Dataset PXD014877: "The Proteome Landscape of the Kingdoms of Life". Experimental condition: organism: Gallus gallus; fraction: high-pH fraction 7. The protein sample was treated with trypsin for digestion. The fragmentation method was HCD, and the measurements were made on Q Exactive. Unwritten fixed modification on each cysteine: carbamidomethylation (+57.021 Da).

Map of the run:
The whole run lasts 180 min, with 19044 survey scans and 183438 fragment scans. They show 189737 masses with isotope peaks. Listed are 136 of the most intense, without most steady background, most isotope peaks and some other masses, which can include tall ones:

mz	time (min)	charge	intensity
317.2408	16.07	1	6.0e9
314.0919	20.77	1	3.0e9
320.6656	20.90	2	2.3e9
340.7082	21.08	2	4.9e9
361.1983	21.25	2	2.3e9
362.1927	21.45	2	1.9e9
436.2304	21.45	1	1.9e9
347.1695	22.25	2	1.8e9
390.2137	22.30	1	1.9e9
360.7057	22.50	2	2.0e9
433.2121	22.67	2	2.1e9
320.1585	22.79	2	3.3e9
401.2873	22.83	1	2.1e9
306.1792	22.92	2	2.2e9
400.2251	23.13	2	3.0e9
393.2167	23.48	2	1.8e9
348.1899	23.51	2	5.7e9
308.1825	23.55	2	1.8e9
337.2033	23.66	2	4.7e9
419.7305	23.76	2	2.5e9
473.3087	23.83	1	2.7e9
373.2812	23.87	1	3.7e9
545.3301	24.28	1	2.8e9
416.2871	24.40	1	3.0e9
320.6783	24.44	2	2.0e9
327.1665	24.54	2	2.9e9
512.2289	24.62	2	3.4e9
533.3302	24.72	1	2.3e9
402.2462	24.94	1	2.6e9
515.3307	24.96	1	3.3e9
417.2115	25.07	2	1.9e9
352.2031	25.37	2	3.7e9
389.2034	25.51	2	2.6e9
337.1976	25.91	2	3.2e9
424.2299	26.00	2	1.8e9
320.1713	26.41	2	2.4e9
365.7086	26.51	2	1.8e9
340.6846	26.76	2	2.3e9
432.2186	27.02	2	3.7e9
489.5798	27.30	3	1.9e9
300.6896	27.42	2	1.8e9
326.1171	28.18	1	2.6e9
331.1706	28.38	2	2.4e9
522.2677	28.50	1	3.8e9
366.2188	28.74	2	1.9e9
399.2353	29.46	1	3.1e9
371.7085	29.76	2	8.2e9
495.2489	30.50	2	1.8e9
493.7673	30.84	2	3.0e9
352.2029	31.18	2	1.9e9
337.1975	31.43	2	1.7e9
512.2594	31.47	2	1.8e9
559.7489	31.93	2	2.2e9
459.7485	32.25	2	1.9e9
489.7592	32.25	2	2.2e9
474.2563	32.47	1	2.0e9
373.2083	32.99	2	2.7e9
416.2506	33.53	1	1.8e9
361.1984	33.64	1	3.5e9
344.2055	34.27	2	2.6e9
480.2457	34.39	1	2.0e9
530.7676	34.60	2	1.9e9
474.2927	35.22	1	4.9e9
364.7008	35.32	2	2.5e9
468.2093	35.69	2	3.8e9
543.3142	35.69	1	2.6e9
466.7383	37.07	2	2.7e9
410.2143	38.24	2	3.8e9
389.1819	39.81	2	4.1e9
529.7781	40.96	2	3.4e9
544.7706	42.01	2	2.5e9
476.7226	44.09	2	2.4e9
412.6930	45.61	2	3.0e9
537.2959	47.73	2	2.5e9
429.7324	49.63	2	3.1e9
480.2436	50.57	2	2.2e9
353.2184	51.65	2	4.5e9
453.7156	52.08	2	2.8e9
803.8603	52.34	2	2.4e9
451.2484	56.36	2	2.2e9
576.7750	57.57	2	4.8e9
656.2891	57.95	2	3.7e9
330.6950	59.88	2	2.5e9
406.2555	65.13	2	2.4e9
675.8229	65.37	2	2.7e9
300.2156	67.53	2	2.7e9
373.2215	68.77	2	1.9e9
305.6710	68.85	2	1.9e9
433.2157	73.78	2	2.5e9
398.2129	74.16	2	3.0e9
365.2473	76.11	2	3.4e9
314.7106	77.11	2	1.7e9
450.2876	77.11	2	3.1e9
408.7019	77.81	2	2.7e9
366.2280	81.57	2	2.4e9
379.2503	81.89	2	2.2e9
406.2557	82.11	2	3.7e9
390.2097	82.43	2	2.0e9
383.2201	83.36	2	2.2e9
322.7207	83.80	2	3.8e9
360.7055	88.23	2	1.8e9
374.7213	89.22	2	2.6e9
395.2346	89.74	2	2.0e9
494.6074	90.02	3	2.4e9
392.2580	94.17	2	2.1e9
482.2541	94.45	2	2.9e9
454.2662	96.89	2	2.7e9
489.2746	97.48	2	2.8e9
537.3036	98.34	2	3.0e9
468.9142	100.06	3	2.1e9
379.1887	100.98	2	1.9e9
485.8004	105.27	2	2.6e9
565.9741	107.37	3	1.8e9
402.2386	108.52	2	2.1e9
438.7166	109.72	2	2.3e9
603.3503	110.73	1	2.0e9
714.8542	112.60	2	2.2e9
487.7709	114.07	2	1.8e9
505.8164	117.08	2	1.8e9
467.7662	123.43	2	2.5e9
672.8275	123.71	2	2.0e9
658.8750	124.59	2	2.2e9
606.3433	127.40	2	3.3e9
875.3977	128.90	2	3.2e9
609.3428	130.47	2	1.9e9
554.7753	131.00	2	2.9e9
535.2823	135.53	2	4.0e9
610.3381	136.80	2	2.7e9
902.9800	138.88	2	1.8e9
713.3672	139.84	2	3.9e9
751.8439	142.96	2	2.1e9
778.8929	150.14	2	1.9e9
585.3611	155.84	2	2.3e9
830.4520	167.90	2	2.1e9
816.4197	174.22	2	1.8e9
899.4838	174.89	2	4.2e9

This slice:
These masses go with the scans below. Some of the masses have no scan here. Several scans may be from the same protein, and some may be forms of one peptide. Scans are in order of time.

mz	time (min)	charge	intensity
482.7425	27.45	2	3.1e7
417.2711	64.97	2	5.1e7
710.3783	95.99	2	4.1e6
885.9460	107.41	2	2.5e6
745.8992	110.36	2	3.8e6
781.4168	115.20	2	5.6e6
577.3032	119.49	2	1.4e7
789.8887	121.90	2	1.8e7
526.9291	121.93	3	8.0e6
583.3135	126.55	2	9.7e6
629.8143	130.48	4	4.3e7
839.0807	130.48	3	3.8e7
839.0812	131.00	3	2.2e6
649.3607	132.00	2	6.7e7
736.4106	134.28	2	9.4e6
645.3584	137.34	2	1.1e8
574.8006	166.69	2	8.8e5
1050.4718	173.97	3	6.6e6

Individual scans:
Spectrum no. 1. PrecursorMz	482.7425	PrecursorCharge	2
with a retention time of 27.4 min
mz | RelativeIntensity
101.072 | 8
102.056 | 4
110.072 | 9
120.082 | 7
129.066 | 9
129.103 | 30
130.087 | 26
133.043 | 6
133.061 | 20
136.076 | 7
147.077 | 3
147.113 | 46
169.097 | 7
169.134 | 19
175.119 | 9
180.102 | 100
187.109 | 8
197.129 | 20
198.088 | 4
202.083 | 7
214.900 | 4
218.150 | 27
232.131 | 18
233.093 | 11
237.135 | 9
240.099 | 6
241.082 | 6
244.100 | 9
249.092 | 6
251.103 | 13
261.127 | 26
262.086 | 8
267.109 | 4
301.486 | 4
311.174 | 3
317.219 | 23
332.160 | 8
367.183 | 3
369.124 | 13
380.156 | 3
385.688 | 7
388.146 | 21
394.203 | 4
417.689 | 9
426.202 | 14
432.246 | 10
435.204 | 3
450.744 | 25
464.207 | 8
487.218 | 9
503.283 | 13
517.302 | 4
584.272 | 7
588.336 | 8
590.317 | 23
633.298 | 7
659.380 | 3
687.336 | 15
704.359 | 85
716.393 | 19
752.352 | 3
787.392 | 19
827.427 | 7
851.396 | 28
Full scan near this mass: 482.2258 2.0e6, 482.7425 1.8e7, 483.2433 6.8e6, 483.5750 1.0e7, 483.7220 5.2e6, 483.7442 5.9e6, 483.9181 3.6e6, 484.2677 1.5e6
Best candidate: LM(ox)NSADVAK (prob. 0.99)
Peak assignments:
147.113: y1 +K
218.150: y2 +A
317.219: y3 +V
432.246: y4 +D
503.283: y5 +A
590.317: y6 +S
704.359: y7 +N
851.396: y8 +M(ox)
426.202: y8++
261.127: b2 +LM(ox)
129.103: y1-H2O
130.087: y1-NH3
687.336: y7-NH3
787.392: y8-CH4SO
394.203: y8-CH4SO++
417.689: y8-NH3++
197.129: b2-CH4SO
311.174: b3-CH4SO
584.272: b6-CH4SO
450.744: precursor-CH4SO++
388.146: int. NSAD

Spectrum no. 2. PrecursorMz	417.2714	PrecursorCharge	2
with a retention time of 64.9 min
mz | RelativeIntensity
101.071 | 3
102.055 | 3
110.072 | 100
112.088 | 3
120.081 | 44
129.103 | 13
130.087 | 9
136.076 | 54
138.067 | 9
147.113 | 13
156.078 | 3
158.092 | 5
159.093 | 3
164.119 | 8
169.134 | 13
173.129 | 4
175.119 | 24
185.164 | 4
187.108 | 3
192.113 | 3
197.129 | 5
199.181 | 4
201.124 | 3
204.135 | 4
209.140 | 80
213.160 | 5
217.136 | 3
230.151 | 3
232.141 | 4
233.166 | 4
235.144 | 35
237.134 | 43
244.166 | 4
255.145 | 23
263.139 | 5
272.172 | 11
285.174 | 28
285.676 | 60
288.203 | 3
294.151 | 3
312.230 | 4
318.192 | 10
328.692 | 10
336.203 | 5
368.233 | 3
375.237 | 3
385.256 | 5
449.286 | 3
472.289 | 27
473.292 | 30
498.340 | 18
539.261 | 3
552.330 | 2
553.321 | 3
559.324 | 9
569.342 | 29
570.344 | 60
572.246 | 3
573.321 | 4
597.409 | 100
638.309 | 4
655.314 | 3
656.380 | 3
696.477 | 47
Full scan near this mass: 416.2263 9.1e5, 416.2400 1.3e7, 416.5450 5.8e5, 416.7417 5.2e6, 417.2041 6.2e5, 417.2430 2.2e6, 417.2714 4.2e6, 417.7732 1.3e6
Best candidate: HVVPIIR (prob. 0.85) or HVVIPIR (prob. 0.15)
These differ by one swap of neighbours.
Peak assignments for the first candidate:
175.119: y1 +R
288.203: y2 +I
498.340: y4 +PI
597.409: y5 +V
696.477: y6 +V
237.134: b2 +HV
336.203: b3 +V
158.092: y1-NH3
318.192: b3-H2O
209.140: a2
169.134: int. VP-CO
197.129: int. VP
110.072: immonium H
112.088: immonium R-NH3

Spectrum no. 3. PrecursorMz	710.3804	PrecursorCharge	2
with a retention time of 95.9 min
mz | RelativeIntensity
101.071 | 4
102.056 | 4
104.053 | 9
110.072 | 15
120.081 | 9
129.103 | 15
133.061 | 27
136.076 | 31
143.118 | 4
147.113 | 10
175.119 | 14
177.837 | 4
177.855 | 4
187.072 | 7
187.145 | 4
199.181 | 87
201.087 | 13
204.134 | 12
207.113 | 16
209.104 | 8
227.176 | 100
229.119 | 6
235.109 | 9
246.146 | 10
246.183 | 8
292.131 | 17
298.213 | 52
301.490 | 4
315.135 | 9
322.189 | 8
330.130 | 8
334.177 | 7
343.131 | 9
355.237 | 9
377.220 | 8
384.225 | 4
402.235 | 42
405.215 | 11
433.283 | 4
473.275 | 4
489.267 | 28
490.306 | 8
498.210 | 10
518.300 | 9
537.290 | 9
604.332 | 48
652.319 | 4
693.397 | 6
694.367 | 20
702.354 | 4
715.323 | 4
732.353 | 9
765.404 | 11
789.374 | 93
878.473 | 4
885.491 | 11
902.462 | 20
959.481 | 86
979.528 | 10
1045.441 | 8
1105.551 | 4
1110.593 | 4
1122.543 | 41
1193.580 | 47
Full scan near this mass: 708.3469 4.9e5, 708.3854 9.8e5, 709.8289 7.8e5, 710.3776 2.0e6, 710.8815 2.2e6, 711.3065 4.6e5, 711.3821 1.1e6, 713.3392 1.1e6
Best candidate: LLAYGIGQDSPTGK (prob. 0.99)
Peak assignments:
147.113: y1 +K
204.134: y2 +G
402.235: y4 +PT
489.267: y5 +S
732.353: y7 +QD
789.374: y8 +G
902.462: y9 +I
959.481: y10 +G
1122.543: y11 +Y
1193.580: y12 +A
227.176: b2 +LL
298.213: b3 +A
518.300: b5 +YG
129.103: y1-H2O
384.225: y4-H2O
715.323: y7-NH3
199.181: a2
490.306: a5
207.113: int. AY-CO
235.109: int. AY
292.131: int. AYG
334.177: int. YGI
405.215: int. LAYG
101.071: immonium Q
136.076: immonium Y

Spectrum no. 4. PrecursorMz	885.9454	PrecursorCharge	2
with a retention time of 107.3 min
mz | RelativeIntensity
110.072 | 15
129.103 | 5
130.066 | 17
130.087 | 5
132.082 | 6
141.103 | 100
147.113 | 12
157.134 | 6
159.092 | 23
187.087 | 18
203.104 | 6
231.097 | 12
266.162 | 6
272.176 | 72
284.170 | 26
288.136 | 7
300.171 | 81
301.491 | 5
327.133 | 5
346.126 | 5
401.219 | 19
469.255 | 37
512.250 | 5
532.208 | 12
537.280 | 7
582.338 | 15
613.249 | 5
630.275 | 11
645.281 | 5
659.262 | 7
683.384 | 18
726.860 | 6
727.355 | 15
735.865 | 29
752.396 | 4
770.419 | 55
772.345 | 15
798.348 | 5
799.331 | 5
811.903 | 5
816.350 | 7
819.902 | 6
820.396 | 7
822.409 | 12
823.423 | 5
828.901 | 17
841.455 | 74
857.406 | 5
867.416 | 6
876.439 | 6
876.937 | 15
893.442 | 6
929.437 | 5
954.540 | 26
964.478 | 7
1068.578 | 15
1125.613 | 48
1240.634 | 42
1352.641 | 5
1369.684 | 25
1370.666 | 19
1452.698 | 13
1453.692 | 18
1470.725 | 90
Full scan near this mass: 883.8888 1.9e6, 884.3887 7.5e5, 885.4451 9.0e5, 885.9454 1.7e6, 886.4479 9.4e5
Best candidate: IWTEDGNLASTLGQHK at M+1 (prob. 0.85)
Peak assignments:
147.113: y1 +K
284.170: y2 +H
469.255: y4 +GQ
582.338: y5 +L
683.384: y6 +T
770.419: y7 +S
841.455: y8 +A
954.540: y9 +L
1068.578: y10 +N
1125.613: y11 +G
1240.634: y12 +D
1369.684: y13 +E
1470.725: y14 +T
735.865: y14++
828.901: y15++ +W
300.171: b2 +IW
401.219: b3 +T
645.281: b5 +ED
816.350: b7 +GN
929.437: b8 +L
129.103: y1-H2O
130.087: y1-NH3
266.162: y2-H2O
752.396: y7-H2O
1352.641: y13-NH3
1452.698: y14-H2O
1453.692: y14-NH3
726.860: y14-H2O++
727.355: y14-NH3++
819.902: y15-H2O++
820.396: y15-NH3++
512.250: b4-H2O
798.348: b7-H2O
799.331: b7-NH3
272.176: a2
876.439: precursor-H2O++
876.937: precursor-NH3++
203.104: int. TE-CO
231.097: int. TE
288.136: int. WT
346.126: int. TED
532.208: int. WTED
110.072: immonium H
159.092: immonium W

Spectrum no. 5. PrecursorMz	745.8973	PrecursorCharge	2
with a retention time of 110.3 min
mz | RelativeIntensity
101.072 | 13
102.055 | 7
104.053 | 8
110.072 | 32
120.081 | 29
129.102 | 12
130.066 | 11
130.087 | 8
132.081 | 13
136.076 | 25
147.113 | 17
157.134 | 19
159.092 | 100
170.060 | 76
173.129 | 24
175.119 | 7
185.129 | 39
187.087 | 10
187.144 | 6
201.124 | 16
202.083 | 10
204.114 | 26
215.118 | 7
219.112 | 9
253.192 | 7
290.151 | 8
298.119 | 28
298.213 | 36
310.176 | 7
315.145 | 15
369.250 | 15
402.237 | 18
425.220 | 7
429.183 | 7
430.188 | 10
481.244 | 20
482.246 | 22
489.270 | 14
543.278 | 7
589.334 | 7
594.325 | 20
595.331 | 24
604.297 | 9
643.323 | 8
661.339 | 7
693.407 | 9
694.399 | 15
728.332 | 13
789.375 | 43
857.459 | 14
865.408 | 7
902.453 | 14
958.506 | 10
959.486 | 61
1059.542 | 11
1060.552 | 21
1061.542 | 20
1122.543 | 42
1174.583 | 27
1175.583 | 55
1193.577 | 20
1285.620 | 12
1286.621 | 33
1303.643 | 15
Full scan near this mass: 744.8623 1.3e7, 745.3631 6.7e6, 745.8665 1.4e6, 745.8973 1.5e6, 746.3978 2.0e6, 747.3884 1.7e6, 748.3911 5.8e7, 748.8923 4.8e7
Against scan 3, this peptide measures about 71.03 Da heavier. Shared peaks include scan 3's y1, y4, y5, y8, y9, y10, y11 and y12. Shifted by that mass: scan 3's b2 to 298.213 (b3 here), b3 to 369.250 (b4 here), b5 to 589.334 (b6 here).
Best candidate: ALLAYGIGQDSPTGK (prob. 0.99)
Peak assignments:
147.113: y1 +K
402.237: y4 +PTG
489.270: y5 +S
604.297: y6 +D
789.375: y8 +GQ
902.453: y9 +I
959.486: y10 +G
1122.543: y11 +Y
1193.577: y12 +A
185.129: b2 +AL
298.213: b3 +L
369.250: b4 +A
589.334: b6 +YG
129.102: y1-H2O
130.087: y1-NH3
1175.583: y12-H2O
157.134: a2
101.072: immonium Q
136.076: immonium Y

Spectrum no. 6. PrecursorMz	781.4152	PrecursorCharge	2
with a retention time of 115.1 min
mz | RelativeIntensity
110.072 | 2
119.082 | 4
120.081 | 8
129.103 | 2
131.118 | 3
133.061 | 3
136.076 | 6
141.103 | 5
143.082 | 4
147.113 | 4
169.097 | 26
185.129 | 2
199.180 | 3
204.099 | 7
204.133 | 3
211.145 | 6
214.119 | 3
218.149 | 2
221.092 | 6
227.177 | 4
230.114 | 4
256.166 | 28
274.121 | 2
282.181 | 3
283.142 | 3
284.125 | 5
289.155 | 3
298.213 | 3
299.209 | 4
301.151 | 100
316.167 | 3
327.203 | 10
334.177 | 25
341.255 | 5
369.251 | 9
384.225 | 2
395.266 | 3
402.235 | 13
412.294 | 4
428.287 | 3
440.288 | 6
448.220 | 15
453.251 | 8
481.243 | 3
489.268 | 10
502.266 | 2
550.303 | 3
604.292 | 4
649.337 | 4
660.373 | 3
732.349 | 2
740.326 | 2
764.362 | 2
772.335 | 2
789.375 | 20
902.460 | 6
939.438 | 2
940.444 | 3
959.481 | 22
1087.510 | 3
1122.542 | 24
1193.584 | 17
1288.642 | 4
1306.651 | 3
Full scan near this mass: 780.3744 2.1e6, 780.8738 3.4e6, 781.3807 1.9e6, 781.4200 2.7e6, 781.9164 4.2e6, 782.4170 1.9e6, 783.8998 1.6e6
Compared with scan 5, the neutral mass is about 71.04 Da heavier. Shared peaks include scan 5's y4, y5, y6, y8, y9, y10, y11 and y12. Shifted by that mass: that scan's b2 to 256.166 (b3 here), b3 to 369.251 (b4 here), b4 to 440.288 (b5 here), b6 to 660.373 (b7 here).
Best candidate: AALLAYGIGQDSPTGK (prob. 0.99)
Peak assignments:
147.113: y1 +K
204.133: y2 +G
402.235: y4 +PT
489.268: y5 +S
604.292: y6 +D
732.349: y7 +Q
789.375: y8 +G
902.460: y9 +I
959.481: y10 +G
1122.542: y11 +Y
1193.584: y12 +A
143.082: b2 +AA
256.166: b3 +L
369.251: b4 +L
440.288: b5 +A
660.373: b7 +YG
129.103: y1-H2O
384.225: y4-H2O
341.255: a4
412.294: a5
298.213: int. ALL
334.177: int. YGI
136.076: immonium Y

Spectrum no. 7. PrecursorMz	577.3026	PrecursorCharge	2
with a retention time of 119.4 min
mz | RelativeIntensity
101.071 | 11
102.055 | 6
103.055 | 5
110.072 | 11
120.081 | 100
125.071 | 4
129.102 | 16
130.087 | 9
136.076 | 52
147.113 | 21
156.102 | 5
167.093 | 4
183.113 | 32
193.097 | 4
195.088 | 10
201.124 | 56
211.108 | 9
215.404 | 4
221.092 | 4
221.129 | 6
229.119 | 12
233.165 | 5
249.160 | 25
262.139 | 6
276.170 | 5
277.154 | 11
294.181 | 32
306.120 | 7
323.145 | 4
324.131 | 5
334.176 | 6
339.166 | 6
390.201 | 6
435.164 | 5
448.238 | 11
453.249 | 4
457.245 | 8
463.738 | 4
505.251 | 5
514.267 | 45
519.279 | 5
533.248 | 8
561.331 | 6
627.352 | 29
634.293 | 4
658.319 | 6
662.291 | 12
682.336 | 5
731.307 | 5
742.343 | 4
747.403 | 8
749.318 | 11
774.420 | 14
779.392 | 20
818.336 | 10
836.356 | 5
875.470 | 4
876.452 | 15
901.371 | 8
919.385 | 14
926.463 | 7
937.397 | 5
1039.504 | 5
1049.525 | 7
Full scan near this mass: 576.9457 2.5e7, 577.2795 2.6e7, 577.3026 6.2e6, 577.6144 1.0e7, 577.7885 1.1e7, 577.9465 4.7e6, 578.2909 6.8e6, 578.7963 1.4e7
Best candidate: LYEWISVDK at M+1 (prob. 0.98)
Peak assignments:
147.113: y1 +K
262.139: y2 +D
448.238: y4 +SV
561.331: y5 +I
747.403: y6 +W
876.452: y7 +E
1039.504: y8 +Y
277.154: b2 +LY
129.102: y1-H2O
130.087: y1-NH3
249.160: a2
102.055: immonium E
136.076: immonium Y

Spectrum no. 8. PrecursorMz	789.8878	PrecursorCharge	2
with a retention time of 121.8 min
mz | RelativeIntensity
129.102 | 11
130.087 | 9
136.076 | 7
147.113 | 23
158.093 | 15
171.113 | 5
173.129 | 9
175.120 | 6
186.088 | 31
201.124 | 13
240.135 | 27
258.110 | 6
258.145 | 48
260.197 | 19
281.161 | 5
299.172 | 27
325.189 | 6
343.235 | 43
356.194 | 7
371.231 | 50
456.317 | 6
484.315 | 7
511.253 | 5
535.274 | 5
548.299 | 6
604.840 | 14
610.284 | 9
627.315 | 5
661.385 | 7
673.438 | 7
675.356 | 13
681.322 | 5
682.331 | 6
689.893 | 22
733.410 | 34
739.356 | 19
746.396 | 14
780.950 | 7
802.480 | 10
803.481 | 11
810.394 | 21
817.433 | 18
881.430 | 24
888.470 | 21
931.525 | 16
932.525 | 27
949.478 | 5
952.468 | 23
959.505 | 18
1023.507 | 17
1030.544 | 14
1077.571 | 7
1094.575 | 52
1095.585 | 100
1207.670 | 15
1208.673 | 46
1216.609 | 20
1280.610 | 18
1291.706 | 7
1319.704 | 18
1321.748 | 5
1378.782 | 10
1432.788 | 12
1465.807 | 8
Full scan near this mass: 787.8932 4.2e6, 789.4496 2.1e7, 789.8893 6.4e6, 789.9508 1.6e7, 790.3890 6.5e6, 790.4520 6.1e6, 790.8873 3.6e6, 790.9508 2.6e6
Best candidate: NALGEAAAAAGFNVM(ox)R (prob. 0.99)
Peak assignments:
175.120: y1 +R
682.331: y5
739.356: y6 +G
810.394: y7 +A
881.430: y8 +A
952.468: y9 +A
1023.507: y10 +A
1280.610: y13 +GEA
186.088: b2 +NA
299.172: b3 +L
356.194: b4 +G
627.315: b7 +EAA
675.356: y6-CH4SO
746.396: y7-CH4SO
817.433: y8-CH4SO
888.470: y9-CH4SO
959.505: y10-CH4SO
1030.544: y11-CH4SO
1216.609: y13-CH4SO
281.161: b3-H2O
610.284: b7-NH3
681.322: b8-NH3
158.093: a2
258.110: int. GEA
Probable co-eluting peptide: ISGLIYEETRGVLK, 2+, precursor 789.45. Ions: y1 147.113, b2 201.124, b3 258.145, y2 260.197, b4 371.231, b5 484.315, y6 673.438, y7 802.480, y8 931.525, y10 1207.670

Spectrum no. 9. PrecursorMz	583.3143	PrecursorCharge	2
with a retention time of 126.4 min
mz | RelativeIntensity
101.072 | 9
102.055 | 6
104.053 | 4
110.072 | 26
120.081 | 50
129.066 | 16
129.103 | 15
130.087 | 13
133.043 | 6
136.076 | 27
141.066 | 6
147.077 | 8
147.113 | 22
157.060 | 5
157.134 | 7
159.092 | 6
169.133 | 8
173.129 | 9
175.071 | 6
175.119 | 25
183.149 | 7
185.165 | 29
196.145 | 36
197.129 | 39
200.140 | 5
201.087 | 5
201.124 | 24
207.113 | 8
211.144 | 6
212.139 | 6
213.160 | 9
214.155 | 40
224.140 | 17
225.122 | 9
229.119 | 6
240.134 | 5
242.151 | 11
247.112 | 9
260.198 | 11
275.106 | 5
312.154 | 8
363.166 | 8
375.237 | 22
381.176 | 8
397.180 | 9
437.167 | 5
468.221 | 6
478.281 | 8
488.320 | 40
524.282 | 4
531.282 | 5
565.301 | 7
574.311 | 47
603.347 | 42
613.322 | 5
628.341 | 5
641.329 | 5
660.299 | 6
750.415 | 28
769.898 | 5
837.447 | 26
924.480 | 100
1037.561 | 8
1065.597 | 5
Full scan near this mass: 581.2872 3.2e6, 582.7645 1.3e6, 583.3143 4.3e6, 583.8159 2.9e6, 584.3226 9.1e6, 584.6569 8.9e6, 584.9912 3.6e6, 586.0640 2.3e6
Best candidate: QLSSFDISLR (prob. 0.99)
Peak assignments:
175.119: y1 +R
375.237: y3 +SL
488.320: y4 +I
603.347: y5 +D
750.415: y6 +F
837.447: y7 +S
924.480: y8 +S
1037.561: y9 +L
242.151: b2 +QL
224.140: b2-H2O
225.122: b2-NH3
312.154: b3-NH3
660.299: b6-H2O
101.072: a1
214.155: a2
574.311: precursor-H2O++
147.077: int. SS-CO
157.060: int. SS-H2O
173.129: int. LS-CO
175.071: int. SS
201.124: int. LS
229.119: int. DI
437.167: int. SSFD
120.081: immonium F

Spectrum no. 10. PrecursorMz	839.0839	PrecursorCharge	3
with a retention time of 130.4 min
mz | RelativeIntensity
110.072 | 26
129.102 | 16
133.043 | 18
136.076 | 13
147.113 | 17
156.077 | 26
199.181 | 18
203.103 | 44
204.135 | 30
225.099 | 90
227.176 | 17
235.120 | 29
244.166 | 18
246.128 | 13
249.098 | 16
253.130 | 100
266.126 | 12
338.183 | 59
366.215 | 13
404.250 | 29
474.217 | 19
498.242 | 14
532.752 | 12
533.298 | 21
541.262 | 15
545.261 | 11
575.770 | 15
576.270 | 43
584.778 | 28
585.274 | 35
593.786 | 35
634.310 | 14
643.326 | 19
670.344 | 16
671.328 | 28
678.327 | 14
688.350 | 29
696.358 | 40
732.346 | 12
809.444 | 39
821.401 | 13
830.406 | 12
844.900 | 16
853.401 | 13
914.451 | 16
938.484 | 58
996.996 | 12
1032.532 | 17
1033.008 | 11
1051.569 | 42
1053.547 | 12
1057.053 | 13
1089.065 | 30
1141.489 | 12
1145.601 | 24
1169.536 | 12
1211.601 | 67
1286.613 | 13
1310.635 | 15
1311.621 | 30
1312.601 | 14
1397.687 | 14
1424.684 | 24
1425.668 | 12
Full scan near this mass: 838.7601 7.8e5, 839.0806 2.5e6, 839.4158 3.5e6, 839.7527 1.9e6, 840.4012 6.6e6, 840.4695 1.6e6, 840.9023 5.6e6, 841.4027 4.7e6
Best candidate: QHTLHAPGSTSSVCLELYESLGK at M+1 (prob. 0.99)
Peak assignments:
147.113: y1 +K
204.135: y2 +G
404.250: y4 +SL
533.298: y5 +E
696.358: y6 +Y
809.444: y7 +L
938.484: y8 +E
1051.569: y9 +L
1211.601: y10 +C
1397.687: y12 +SV
266.126: b2 +QH
688.350: b6
732.346: b14++
853.401: b16++ +LE
129.102: y1-H2O
249.098: b2-NH3
670.344: b6-H2O
671.328: b6-NH3
593.786: b12-H2O++
1286.613: b13-NH3
643.326: b13-H2O++
844.900: b16-NH3++
110.072: immonium H
133.043: immonium C(cam)
136.076: immonium Y

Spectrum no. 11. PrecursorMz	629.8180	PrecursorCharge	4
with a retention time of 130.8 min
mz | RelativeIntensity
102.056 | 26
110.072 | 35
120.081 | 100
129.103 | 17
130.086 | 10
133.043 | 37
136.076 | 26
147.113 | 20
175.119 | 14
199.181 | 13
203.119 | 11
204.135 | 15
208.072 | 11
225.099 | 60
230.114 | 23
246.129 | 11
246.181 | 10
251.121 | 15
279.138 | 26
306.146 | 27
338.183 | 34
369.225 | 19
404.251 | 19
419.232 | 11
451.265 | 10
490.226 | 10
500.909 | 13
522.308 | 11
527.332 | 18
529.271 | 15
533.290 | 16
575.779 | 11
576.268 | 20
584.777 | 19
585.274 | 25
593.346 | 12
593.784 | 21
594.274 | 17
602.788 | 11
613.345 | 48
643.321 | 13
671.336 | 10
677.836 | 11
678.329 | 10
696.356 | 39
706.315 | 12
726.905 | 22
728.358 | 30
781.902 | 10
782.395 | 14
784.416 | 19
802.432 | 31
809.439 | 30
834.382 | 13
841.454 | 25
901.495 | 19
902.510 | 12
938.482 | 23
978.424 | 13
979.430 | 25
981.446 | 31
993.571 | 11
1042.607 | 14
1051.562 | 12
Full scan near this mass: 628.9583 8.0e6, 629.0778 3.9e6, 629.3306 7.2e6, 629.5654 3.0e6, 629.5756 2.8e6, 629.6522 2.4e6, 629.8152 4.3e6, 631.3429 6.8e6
Best candidate: QHTLHAPGSTSSVCLELYESLGK at M+2 (prob. 0.90)
Peak assignments:
147.113: y1 +K
204.135: y2 +G
404.251: y4 +SL
533.290: y5 +E
696.356: y6 +Y
809.439: y7 +L
938.482: y8 +E
1051.562: y9 +L
602.788: b12++
129.103: y1-H2O
130.086: y1-NH3
671.336: b6-NH3
593.784: b12-H2O++
594.274: b12-NH3++
643.321: b13-H2O++
102.056: immonium E
110.072: immonium H
133.043: immonium C(cam)
136.076: immonium Y

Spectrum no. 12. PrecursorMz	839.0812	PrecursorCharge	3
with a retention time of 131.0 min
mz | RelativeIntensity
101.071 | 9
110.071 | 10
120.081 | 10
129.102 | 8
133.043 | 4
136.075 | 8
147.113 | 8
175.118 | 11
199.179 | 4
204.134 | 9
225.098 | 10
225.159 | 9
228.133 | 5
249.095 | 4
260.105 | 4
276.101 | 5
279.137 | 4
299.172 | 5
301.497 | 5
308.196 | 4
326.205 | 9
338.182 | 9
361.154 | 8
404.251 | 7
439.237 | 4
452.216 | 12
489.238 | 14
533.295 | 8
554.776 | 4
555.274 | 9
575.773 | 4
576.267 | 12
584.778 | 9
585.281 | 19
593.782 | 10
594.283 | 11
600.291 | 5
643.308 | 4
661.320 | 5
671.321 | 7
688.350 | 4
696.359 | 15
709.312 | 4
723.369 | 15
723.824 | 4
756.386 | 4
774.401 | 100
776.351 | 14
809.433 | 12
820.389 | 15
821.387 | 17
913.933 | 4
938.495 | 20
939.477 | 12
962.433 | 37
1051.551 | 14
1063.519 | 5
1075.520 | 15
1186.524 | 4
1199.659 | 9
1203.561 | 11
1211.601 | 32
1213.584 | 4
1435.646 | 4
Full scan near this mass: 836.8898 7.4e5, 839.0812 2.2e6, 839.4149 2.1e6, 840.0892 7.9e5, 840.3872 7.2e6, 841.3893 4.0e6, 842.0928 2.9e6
Best candidate: QHTLHAPGSTSSVCLELYESLGK at M+1 (prob. 0.90)
Peak assignments:
147.113: y1 +K
204.134: y2 +G
404.251: y4 +SL
533.295: y5 +E
696.359: y6 +Y
809.433: y7 +L
938.495: y8 +E
1051.551: y9 +L
1211.601: y10 +C
913.933: y17++
688.350: b6
129.102: y1-H2O
249.095: b2-NH3
600.291: b5-NH3
671.321: b6-NH3
593.782: b12-H2O++
594.283: b12-NH3++
643.308: b13-H2O++
723.824: b14-NH3++
101.071: a1
110.071: immonium H
133.043: immonium C(cam)
136.075: immonium Y

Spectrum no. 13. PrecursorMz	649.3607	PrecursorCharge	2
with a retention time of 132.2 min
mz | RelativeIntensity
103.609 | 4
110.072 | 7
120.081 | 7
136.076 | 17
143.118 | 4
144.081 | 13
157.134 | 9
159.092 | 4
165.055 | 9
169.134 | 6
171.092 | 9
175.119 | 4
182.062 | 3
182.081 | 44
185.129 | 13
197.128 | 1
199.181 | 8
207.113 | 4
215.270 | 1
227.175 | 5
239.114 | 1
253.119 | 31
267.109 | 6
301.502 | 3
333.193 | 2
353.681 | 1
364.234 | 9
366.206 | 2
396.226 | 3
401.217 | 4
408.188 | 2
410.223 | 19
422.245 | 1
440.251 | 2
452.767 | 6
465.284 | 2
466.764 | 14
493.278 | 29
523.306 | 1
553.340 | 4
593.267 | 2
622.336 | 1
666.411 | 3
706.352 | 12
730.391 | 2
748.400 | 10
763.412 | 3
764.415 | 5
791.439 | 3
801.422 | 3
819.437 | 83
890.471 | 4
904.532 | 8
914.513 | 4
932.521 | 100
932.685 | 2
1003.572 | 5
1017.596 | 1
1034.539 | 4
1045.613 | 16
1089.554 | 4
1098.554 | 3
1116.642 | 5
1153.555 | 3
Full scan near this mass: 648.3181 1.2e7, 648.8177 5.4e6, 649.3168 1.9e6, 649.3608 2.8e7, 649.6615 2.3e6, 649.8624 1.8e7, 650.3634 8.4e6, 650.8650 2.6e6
Best candidate: LIHEPSAALLAY (prob. 0.99)
Peak assignments:
182.081: y1 +Y
253.119: y2 +A
366.206: y3 +L
227.175: b2 +LI
364.234: b3 +H
493.278: b4 +E
748.400: b7 +PSA
819.437: b8 +A
410.223: b8++
932.521: b9 +L
466.764: b9++
1045.613: b10 +L
523.306: b10++
1116.642: b11 +A
730.391: b7-H2O
801.422: b8-H2O
401.217: b8-H2O++
914.513: b9-H2O
199.181: a2
465.284: a4
791.439: a8
904.532: a9
157.134: int. AL-CO
185.129: int. AL
239.114: int. HE-CO
267.109: int. HE
440.251: int. PSAAL
110.072: immonium H
136.076: immonium Y

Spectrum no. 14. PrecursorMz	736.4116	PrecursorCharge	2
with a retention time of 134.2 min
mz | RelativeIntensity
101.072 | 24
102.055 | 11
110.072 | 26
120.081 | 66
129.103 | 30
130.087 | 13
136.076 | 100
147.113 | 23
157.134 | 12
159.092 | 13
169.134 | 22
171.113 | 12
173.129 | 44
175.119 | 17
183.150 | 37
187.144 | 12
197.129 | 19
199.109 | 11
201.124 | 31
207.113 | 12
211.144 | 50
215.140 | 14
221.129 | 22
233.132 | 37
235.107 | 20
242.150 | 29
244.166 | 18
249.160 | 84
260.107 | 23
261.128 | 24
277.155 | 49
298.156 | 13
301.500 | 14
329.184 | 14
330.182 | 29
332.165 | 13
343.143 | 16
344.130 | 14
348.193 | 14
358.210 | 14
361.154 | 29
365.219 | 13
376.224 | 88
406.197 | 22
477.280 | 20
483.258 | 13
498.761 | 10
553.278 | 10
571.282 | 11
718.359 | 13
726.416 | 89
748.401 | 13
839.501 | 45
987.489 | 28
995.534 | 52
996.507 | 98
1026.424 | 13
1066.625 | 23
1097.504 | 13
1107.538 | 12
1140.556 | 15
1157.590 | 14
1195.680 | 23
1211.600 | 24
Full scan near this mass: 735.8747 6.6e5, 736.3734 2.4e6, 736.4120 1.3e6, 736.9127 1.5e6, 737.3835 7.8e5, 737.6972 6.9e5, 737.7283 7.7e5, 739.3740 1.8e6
Best candidate: YLEAGVLPSALNPK (prob. 0.99)
Peak assignments:
147.113: y1 +K
244.166: y2 +P
358.210: y3 +N
726.416: y7
839.501: y8 +L
1066.625: y11 +AGV
1195.680: y12 +E
277.155: b2 +YL
406.197: b3 +E
129.103: y1-H2O
130.087: y1-NH3
249.160: a2
483.258: int. PSALN
102.055: immonium E
136.076: immonium Y

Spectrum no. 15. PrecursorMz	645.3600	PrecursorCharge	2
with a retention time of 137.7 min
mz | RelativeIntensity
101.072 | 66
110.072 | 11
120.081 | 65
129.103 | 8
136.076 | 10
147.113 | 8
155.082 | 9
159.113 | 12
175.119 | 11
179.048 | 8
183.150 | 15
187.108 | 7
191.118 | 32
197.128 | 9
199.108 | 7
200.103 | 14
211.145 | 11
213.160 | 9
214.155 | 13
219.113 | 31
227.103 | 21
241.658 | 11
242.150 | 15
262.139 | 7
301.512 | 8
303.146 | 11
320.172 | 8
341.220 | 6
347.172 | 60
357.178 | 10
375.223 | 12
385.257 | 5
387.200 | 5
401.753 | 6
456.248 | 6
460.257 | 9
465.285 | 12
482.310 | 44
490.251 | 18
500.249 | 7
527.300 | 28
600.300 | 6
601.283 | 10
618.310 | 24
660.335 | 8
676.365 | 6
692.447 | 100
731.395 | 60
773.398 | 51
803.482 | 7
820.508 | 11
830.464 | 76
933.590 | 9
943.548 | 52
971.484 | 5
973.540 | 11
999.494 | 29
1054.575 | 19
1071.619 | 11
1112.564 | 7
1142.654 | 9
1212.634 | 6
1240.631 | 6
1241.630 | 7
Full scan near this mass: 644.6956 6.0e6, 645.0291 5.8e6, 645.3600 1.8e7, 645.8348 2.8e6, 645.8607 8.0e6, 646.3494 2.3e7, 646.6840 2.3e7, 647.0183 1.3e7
Best candidate: FAQIVLQDLDK (prob. 0.99)
Peak assignments:
147.113: y1 +K
262.139: y2 +D
375.223: y3 +L
490.251: y4 +D
618.310: y5 +Q
731.395: y6 +L
830.464: y7 +V
943.548: y8 +I
1142.654: y10 +AQ
219.113: b2 +FA
347.172: b3 +Q
460.257: b4 +I
129.103: y1-H2O
600.300: y5-H2O
601.283: y5-NH3
1054.575: y9-NH3
527.300: y9-H2O++
191.118: a2
200.103: int. AQ
213.160: int. IV
214.155: int. QI-CO
242.150: int. QI
341.220: int. QIV
357.178: int. LQD
456.248: int. VLQD
101.072: immonium Q
120.081: immonium F

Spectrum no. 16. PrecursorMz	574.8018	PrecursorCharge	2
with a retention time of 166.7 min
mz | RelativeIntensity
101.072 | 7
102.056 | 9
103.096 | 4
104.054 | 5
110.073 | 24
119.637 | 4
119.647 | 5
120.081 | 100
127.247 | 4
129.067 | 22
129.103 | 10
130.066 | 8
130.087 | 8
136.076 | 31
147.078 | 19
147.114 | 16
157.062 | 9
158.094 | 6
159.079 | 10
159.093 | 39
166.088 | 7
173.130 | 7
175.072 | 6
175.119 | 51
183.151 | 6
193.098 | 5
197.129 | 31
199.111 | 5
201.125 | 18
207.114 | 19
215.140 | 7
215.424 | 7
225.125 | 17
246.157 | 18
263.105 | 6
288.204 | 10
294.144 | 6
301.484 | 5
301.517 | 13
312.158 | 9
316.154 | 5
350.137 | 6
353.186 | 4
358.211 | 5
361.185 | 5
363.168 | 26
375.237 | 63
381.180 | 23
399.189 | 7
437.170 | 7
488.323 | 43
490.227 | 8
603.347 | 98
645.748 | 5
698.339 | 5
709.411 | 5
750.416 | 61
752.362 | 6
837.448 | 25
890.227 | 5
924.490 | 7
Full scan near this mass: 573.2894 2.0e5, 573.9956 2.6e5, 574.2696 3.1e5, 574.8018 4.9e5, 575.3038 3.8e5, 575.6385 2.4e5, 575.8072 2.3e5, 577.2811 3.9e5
Against scan 9, the neutral mass is about 17.03 Da lighter. Recurring here: scan 9's y1, y3, y4, y5, y6, y7 and y8. Shifted by that mass: scan 9's b2 to 225.125.
Best candidate: (pyro)-QLSSFDISLR (prob. 0.99)
Peak assignments:
175.119: y1 +R
288.204: y2 +L
375.237: y3 +S
488.323: y4 +I
603.347: y5 +D
750.416: y6 +F
837.448: y7 +S
924.490: y8 +S
225.125: b2 +(pyro)-QL
312.158: b3 +S
399.189: b4 +S
158.094: y1-NH3
358.211: y3-NH3
207.114: b2-H2O
294.144: b3-H2O
381.180: b4-H2O
197.129: a2
147.078: int. SS-CO
157.062: int. SS-H2O
173.130: int. LS-CO
175.072: int. SS
201.125: int. LS
263.105: int. FD
316.154: int. DIS
350.137: int. SFD
437.170: int. SSFD
101.072: immonium Q
120.081: immonium F

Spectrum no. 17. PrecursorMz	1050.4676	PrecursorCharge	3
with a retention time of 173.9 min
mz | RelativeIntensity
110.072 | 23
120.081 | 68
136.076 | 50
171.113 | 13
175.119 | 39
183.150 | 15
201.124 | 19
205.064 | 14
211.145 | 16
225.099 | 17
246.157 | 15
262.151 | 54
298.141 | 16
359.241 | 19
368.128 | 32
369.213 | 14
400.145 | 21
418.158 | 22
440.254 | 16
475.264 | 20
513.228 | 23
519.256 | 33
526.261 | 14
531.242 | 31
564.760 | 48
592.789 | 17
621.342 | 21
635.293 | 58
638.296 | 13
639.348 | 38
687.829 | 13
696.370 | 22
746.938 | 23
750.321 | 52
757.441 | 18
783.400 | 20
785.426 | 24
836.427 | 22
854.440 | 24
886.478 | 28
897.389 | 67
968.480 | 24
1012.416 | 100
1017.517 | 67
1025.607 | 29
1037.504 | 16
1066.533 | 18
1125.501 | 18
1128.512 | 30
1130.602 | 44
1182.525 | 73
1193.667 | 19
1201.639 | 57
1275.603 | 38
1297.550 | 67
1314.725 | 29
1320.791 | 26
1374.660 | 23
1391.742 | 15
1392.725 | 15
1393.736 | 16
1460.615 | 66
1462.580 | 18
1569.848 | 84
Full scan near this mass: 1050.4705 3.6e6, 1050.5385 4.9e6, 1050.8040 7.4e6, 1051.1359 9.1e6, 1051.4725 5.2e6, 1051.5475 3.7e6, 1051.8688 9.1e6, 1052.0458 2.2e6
Best candidate: HSLSTLGSANCFVDSLYDGLDFDCNVSR (prob. 0.99)
Peak assignments:
175.119: y1 +R
262.151: y2 +S
475.264: y4 +NV
635.293: y5 +C
750.321: y6 +D
897.389: y7 +F
1012.416: y8 +D
1125.501: y9 +L
1182.525: y10 +G
1297.550: y11 +D
1460.615: y12 +Y
225.099: b2 +HS
526.261: b5 +LST
639.348: b6 +L
696.370: b7 +G
783.400: b8 +S
854.440: b9 +A
968.480: b10 +N
1128.512: b11 +C
564.760: b11++
638.296: b12++ +F
1374.660: b13 +V
687.829: b13++
621.342: b6-H2O
836.427: b9-H2O
171.113: int. LG
201.124: int. SL
110.072: immonium H
120.081: immonium F
136.076: immonium Y

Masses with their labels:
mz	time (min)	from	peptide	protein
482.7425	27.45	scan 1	LM(ox)NSADVAK	HSPA14
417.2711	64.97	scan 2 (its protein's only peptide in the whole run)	HVVPIIR	fam217ba (rests on one peptide)
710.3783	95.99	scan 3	LLAYGIGQDSPTGK	HSPA14
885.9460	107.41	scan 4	IWTEDGNLASTLGQHK at M+1	-
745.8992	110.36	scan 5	ALLAYGIGQDSPTGK	HSPA14
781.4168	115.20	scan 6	AALLAYGIGQDSPTGK	HSPA14
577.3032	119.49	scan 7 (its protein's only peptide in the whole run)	LYEWISVDK at M+1	INPPL1A (rests on one peptide)
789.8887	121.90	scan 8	NALGEAAAAAGFNVM(ox)R	HSPA14
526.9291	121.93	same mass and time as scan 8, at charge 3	NALGEAAAAAGFNVM(ox)R	HSPA14
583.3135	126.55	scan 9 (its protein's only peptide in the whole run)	QLSSFDISLR	INPPL1A (rests on one peptide)
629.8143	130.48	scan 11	QHTLHAPGSTSSVCLELYESLGK at M+2	HSPA14
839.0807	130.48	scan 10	QHTLHAPGSTSSVCLELYESLGK at M+1	HSPA14
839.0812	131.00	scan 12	QHTLHAPGSTSSVCLELYESLGK at M+1	HSPA14
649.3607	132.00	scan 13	LIHEPSAALLAY	HSPA14
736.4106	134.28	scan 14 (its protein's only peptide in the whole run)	YLEAGVLPSALNPK	MIEF1 (rests on one peptide)
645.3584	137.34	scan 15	FAQIVLQDLDK	HSPA14
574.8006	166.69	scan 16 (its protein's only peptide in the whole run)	(pyro)-QLSSFDISLR	INPPL1A (rests on one peptide)
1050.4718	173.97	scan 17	HSLSTLGSANCFVDSLYDGLDFDCNVSR	HSPA14

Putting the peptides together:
- Scans 1, 3, 5, 6, 8, 10, 11, 12, 13, 15 and 17: 9 peptides of Heat shock 70 kDa protein 14 (HSPA14, E1C2P3). These scans cover residues 149-186, 257-293, 424-446 and 455-465 of its 505 residues.
- Scans 7, 9 and 16: 2 peptides of phosphatidylinositol-3,4,5-trisphosphate 5-phosphatase (INPPL1A, A0A8V0X4G9). These scans cover residues 184-193 and 480-488 of its 798 residues.